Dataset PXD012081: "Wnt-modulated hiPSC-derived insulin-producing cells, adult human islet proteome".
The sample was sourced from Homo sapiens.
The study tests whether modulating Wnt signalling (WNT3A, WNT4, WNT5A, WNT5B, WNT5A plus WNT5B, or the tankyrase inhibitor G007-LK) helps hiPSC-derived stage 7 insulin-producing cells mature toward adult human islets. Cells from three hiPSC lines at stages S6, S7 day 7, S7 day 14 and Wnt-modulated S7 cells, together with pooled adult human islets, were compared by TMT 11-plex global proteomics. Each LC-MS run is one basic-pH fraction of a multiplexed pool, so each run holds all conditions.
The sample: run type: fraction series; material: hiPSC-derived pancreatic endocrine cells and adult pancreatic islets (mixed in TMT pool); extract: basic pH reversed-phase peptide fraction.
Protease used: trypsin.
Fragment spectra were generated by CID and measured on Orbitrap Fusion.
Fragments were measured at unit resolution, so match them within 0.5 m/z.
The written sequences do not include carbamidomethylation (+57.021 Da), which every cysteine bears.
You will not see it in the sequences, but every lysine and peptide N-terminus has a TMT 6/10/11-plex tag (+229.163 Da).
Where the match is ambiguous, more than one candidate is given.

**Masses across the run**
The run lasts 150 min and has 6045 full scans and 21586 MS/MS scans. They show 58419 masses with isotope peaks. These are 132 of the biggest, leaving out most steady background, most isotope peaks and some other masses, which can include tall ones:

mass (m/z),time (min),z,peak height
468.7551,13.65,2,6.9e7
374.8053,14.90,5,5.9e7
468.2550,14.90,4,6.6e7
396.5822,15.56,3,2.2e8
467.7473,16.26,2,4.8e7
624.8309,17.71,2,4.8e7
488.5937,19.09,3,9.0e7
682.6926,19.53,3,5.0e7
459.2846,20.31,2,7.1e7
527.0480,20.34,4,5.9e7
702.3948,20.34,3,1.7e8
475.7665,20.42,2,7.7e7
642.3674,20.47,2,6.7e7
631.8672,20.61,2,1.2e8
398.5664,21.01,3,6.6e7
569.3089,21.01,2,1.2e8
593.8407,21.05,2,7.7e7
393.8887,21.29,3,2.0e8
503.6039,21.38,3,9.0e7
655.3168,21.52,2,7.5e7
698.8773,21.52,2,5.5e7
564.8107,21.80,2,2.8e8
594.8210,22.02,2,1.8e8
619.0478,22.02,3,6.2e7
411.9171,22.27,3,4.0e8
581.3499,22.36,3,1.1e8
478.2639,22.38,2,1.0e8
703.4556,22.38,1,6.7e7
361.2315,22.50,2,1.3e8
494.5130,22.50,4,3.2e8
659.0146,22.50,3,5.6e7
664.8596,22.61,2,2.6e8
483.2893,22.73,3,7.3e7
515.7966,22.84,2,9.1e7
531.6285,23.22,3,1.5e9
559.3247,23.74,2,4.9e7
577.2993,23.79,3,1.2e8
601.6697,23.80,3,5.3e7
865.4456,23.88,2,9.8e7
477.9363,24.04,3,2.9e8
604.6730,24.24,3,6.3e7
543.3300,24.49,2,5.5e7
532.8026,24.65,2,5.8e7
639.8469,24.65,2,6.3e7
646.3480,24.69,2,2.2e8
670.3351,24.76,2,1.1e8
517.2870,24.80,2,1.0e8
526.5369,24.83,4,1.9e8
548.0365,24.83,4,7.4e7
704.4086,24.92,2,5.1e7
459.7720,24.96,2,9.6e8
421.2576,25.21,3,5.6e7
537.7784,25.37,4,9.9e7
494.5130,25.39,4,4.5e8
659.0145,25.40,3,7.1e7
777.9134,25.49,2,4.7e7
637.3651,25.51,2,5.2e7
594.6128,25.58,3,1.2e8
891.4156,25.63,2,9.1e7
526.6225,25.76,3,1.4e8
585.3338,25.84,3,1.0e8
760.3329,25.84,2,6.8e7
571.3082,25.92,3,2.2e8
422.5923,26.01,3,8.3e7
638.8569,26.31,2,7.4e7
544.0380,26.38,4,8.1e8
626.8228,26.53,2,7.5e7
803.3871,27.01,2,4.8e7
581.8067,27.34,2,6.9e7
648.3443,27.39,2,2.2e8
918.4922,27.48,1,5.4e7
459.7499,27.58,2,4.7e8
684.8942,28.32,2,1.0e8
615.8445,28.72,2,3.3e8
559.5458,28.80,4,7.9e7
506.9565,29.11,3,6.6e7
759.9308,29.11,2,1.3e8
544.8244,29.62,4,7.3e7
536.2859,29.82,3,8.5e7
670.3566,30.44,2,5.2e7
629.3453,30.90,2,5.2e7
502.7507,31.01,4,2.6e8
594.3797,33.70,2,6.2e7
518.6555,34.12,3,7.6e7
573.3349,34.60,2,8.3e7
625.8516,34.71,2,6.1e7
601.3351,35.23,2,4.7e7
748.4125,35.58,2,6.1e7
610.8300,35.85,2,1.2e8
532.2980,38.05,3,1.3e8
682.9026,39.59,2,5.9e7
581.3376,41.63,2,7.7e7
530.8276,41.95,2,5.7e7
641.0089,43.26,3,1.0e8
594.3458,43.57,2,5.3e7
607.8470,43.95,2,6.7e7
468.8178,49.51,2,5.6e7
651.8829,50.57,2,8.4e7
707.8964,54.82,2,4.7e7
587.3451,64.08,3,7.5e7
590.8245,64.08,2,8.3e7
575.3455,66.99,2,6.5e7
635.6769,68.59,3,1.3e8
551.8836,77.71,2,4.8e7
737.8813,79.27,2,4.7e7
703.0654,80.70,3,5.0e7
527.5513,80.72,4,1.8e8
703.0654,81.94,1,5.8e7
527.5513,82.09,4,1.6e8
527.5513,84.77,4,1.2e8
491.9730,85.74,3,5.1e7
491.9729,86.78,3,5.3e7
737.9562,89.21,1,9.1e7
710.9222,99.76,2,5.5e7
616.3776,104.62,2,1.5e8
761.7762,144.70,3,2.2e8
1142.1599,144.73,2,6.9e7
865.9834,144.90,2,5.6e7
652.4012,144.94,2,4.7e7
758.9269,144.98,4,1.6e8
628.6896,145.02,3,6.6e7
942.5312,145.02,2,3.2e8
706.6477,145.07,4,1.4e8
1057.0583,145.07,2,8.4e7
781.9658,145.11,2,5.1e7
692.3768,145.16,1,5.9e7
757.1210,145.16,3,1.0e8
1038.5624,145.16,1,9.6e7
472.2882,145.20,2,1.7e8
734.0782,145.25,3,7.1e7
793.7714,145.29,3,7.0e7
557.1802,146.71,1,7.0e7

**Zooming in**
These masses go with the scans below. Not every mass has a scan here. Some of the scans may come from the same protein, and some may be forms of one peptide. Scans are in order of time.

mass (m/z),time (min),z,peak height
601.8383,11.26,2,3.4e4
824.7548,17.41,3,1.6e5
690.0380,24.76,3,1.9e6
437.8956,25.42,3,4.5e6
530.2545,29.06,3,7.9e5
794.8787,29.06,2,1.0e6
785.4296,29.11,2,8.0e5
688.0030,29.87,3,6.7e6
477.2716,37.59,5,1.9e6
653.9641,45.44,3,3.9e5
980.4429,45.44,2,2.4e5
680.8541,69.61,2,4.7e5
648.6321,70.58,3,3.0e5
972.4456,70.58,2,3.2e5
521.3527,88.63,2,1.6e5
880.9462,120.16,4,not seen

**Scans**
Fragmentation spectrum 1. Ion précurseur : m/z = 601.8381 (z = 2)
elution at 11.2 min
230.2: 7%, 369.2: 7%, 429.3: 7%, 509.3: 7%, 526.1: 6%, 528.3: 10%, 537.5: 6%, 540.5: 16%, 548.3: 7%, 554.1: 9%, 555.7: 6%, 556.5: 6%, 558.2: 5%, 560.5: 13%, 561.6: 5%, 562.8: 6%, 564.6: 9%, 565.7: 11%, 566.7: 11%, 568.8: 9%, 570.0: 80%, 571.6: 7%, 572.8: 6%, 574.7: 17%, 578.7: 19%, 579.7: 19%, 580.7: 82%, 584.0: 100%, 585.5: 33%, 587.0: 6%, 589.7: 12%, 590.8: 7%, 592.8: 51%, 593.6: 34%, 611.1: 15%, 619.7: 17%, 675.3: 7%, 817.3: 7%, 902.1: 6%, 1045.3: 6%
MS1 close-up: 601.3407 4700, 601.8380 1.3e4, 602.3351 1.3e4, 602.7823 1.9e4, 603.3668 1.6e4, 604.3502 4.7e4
Candidate: AGAVTSTPNR
How sure: very high
Source protein: Protein phosphatase 1H (PPM1H, Q9ULR3)
Assigned peaks: {"y6": 675.3, "b3": 429.3, "b4": 528.3, "b7": 817.3, "y3-NH3": 369.2, "b5-H2O": 611.1, "precursor-H2O++": 592.8}

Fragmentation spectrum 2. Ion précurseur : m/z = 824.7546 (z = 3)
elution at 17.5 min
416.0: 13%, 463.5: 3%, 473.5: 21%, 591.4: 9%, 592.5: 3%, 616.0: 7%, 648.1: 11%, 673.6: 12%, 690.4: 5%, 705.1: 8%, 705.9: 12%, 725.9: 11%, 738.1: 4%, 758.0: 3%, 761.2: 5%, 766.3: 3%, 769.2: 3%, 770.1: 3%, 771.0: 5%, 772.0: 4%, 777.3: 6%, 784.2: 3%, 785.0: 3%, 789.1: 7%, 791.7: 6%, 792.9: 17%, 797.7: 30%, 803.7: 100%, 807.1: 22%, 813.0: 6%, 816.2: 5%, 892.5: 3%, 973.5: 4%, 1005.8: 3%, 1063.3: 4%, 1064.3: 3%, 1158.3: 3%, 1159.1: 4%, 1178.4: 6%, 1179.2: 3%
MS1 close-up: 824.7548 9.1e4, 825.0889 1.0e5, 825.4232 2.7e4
Candidate: GKADDM(ox)SDDQGTSVQSK
How sure: very high
Source protein: Chromatin assembly factor 1 subunit A (CHAF1A, Q13111)
Assigned peaks: {"y3": 591.4, "y4": 690.4, "y5": 777.3, "y9": 1178.4, "b4++": 416.0, "b5++": 473.5, "b8++": 648.1, "b9++": 705.1, "b10++": 769.2, "b11++": 797.7, "y3 isotope": 592.5, "y9 isotope": 1179.2}

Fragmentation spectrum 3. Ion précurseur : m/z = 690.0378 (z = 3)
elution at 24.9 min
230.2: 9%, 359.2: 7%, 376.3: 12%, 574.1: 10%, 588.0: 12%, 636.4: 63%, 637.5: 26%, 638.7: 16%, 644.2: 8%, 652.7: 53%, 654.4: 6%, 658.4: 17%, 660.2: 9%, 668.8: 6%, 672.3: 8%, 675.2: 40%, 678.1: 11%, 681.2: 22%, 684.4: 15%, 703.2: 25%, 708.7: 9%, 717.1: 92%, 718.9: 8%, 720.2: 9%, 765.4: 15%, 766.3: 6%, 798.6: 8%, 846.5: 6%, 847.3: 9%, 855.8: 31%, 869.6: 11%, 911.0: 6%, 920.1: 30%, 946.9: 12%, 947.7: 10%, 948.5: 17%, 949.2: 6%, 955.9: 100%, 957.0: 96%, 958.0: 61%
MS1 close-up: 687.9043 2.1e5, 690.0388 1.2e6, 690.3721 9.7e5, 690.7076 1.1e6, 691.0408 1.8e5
Candidate: ENCSPKEEPYK
How sure: very high
Source protein: Sodium/myo-inositol cotransporter (SLC5A3, P53794)
Assigned peaks: {"y1": 376.3, "y3": 636.4, "y7++": 675.2, "y8++": 718.9, "y9++": 798.6, "y10++": 855.8, "b4": 720.2, "b6++": 588.0, "b7++": 652.7, "b8++": 717.1, "y10-H2O++": 846.5, "y4 or b9++": 765.4, "y3 isotope": 637.5}

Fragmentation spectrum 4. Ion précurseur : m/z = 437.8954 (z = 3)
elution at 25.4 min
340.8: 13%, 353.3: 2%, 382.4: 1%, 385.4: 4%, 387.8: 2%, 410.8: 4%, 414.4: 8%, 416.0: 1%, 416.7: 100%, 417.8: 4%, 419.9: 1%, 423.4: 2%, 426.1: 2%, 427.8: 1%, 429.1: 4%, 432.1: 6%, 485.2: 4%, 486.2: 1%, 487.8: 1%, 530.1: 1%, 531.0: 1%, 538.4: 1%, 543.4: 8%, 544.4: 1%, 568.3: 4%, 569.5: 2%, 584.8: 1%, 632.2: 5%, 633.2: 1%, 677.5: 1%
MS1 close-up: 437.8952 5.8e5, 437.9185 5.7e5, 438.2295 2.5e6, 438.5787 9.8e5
Candidate: AIEHM(ox)FYR
How sure: very high
Source protein: WASH complex subunit 4 (WASHC4, Q2M389)
Assigned peaks: {"y3": 485.2, "y4": 632.2, "y5++": 385.4, "b3": 543.4, "b4++": 340.8, "precursor-H2O+++": 432.1, "y3 isotope": 486.2, "b3 isotope": 544.4, "y4 isotope": 633.2}

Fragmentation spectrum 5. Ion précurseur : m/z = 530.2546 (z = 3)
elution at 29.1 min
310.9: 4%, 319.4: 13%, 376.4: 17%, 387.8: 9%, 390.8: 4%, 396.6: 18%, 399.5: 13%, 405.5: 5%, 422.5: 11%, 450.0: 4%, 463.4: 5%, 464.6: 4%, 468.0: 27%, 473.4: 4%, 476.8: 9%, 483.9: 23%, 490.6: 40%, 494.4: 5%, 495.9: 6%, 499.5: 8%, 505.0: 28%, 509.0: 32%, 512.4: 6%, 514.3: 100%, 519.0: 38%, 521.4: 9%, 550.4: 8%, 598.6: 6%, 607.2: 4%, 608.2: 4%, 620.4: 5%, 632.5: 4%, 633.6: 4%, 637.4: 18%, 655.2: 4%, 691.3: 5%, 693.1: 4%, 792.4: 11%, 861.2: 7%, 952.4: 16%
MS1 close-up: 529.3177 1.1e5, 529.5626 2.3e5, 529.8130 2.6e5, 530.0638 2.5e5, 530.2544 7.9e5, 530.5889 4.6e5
Candidate: ADCDTCFNK
How sure: very high
Source protein: R-spondin-3 (RSPO3, Q9BXY4)
Assigned peaks: {"y1": 376.4, "y2": 490.6, "y3": 637.4, "y3++": 319.4, "y4++": 399.5, "y5++": 450.0, "b4": 691.3, "b5": 792.4, "b5++": 396.6, "b6": 952.4, "b6++": 476.8, "b7++": 550.4, "b8++": 607.2, "y2-NH3": 473.4, "y3-NH3": 620.4, "b5-H2O++": 387.8, "b6-H2O++": 468.0}

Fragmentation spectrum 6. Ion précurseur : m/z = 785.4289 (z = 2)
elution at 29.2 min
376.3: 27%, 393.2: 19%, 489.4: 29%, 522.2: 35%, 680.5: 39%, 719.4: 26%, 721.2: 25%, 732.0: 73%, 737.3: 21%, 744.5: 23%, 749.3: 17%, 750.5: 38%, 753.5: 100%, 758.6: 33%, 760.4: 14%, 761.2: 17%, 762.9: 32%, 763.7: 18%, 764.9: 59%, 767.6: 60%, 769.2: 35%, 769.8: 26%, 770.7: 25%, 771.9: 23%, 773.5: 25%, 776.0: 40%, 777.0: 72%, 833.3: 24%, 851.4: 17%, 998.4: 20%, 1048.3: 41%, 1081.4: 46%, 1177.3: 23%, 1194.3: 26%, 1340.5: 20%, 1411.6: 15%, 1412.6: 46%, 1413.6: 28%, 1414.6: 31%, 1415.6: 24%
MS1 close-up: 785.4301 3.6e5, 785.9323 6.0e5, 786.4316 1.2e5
Candidate: YESQNTELK
How sure: very high
Source protein: Zinc finger protein 768 (ZNF768, Q9H5H4)
Assigned peaks: {"y1": 376.3, "y2": 489.4, "y4": 719.4, "b1": 393.2, "b2": 522.2, "b4": 737.3, "b5": 851.4, "b7": 1081.4, "b5-H2O or y5": 833.3, "precursor-H2O++": 776.0}

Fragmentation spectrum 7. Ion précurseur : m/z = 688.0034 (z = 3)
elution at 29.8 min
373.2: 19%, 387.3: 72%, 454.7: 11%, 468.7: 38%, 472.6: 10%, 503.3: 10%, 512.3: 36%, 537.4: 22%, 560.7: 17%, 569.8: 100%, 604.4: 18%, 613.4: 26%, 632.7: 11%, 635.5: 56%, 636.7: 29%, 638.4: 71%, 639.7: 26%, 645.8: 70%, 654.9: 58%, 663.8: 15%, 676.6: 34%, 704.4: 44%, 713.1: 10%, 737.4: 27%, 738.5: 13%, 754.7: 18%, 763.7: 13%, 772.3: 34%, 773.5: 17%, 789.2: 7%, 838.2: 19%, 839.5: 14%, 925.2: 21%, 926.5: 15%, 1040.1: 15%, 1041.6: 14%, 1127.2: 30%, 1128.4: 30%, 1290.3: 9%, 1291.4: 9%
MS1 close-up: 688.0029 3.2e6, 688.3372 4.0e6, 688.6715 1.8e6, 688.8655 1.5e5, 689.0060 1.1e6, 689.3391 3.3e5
Candidate: ELYHYSDSTVTSTSSR
How sure: very high
Source protein: Nidogen-2 (NID2, Q14112)
Assigned peaks: {"y5": 537.4, "y6": 638.4, "y7": 737.4, "y8": 838.2, "y9": 925.2, "y11": 1127.2, "y12": 1290.3, "y12++": 645.8, "b3": 635.5, "b4": 772.3, "b5++": 468.7, "b9++": 663.8, "b10++": 713.1, "b11++": 763.7, "b3 isotope": 636.7, "y7 isotope": 738.5, "b4 isotope": 773.5, "y12 isotope": 1291.4}

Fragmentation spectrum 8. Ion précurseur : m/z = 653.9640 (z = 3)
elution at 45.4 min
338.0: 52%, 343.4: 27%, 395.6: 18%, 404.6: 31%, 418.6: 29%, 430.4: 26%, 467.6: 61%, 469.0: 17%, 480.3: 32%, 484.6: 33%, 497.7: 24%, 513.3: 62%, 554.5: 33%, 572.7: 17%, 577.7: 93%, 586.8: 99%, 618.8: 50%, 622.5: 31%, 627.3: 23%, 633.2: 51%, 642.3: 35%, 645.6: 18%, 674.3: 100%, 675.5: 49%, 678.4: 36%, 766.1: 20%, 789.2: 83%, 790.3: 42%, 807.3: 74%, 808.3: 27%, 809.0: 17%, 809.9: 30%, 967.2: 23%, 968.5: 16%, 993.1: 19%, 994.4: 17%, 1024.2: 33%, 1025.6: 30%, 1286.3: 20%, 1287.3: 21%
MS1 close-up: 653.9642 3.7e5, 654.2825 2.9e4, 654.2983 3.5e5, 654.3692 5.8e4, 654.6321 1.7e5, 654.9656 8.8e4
Candidate: STPYECGFDPM(ox)SPAR
How sure: very high
Source protein: NADH-ubiquinone oxidoreductase chain 3 (MT-ND3, P03897)
Assigned peaks: {"y3": 343.4, "y4": 430.4, "y6": 674.3, "y7": 789.2, "y7++": 395.6, "y8++": 469.0, "y9++": 497.7, "b4": 678.4, "b5": 807.3, "b6": 967.2, "b11++": 766.1, "y6 isotope": 675.5, "y7 isotope": 790.3, "b5 isotope": 808.3}

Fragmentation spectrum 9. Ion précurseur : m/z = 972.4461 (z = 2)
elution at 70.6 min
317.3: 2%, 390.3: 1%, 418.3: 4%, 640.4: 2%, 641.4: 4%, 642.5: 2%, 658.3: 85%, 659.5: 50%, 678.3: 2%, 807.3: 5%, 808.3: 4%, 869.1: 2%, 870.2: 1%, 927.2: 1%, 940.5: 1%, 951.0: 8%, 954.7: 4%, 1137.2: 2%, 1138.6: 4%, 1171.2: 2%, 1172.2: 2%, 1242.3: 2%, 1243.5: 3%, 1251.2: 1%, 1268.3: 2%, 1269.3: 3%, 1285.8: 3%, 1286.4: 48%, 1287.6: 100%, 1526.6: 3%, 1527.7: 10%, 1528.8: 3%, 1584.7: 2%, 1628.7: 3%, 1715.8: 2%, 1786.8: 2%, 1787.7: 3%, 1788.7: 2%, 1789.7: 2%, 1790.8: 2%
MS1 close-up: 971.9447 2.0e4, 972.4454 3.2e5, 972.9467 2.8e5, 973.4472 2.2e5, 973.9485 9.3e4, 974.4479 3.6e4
Compared with scan 8, this peptide measures about 15.99 Da lighter. Recurring here: that scan's b4 and b5. Shifted by that mass: that scan's y6 to 658.3.
Candidate: STPYECGFDPMSPAR
How sure: high
Source protein: NADH-ubiquinone oxidoreductase chain 3 (MT-ND3, P03897)
Assigned peaks: {"y6": 658.3, "y10": 1137.2, "y13": 1526.6, "b2": 418.3, "b4": 678.3, "b5": 807.3, "b9": 1286.4, "y6-H2O": 640.4, "y6-NH3": 641.4, "y6-NH3 isotope": 642.5}

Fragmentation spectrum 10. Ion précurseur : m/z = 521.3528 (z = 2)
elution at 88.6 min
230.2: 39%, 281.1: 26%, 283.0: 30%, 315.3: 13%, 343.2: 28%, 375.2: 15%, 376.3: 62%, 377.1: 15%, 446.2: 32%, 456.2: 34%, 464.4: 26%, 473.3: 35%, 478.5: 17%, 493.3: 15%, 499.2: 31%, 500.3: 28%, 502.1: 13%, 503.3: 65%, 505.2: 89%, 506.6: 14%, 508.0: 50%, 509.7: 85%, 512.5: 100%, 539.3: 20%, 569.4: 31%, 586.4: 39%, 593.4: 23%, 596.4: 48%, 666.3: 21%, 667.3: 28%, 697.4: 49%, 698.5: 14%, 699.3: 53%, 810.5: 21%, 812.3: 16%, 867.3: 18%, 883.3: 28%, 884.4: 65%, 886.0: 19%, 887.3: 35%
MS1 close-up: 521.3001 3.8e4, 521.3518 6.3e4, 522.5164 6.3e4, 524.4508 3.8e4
Candidate: LILQIGR
How sure: high
Could also be: LLQLLGR (very low)
The fragments do not clearly separate these candidates.
Source protein: UDP-N-acetylglucosamine transferase subunit ALG13 (ALG13, Q9NP73)
Assigned peaks for the first candidate: {"y4": 473.3, "y5": 586.4, "y6": 699.3, "b1": 343.2, "b2": 456.2, "b3": 569.4, "b4": 697.4, "b5": 810.5, "a1": 315.3, "precursor-H2O++": 512.5, "b4 isotope": 698.5}

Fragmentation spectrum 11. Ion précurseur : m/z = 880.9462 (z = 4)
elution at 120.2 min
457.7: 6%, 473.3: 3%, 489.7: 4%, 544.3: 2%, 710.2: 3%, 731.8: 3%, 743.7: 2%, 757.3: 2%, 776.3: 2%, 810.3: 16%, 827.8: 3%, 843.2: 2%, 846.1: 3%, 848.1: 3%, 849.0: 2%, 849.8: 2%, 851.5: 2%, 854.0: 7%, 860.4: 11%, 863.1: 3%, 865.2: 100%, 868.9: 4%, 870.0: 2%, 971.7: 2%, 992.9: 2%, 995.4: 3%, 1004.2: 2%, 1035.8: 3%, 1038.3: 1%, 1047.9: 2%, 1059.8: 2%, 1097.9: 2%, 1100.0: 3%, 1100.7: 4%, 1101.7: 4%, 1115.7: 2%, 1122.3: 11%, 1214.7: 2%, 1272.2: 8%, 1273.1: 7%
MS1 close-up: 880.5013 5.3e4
Candidate: no peptide assigned

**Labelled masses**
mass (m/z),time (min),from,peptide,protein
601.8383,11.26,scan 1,AGAVTSTPNR,PPM1H
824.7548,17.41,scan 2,GKADDM(ox)SDDQGTSVQSK,CHAF1A
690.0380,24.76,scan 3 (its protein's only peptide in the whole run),ENCSPKEEPYK,SLC5A3 (rests on one peptide)
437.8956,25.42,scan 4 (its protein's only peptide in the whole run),AIEHM(ox)FYR,WASHC4 (rests on one peptide)
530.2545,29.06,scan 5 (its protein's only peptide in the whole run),ADCDTCFNK,RSPO3 (rests on one peptide)
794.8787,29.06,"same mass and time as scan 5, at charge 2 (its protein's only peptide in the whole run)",ADCDTCFNK,RSPO3 (rests on one peptide)
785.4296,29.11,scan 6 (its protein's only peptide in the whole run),YESQNTELK,ZNF768 (rests on one peptide)
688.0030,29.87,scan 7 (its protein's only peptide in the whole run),ELYHYSDSTVTSTSSR,NID2 (rests on one peptide)
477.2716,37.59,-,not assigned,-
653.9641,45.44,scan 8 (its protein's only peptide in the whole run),STPYECGFDPM(ox)SPAR,MT-ND3 (rests on one peptide)
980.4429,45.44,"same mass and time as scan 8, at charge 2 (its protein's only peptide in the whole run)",STPYECGFDPM(ox)SPAR,MT-ND3 (rests on one peptide)
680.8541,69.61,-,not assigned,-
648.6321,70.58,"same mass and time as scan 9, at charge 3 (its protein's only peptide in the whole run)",STPYECGFDPMSPAR,MT-ND3 (rests on one peptide)
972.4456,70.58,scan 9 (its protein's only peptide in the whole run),STPYECGFDPMSPAR,MT-ND3 (rests on one peptide)
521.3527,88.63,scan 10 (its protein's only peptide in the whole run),LILQIGR,ALG13 (rests on one peptide)
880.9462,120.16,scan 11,not assigned,-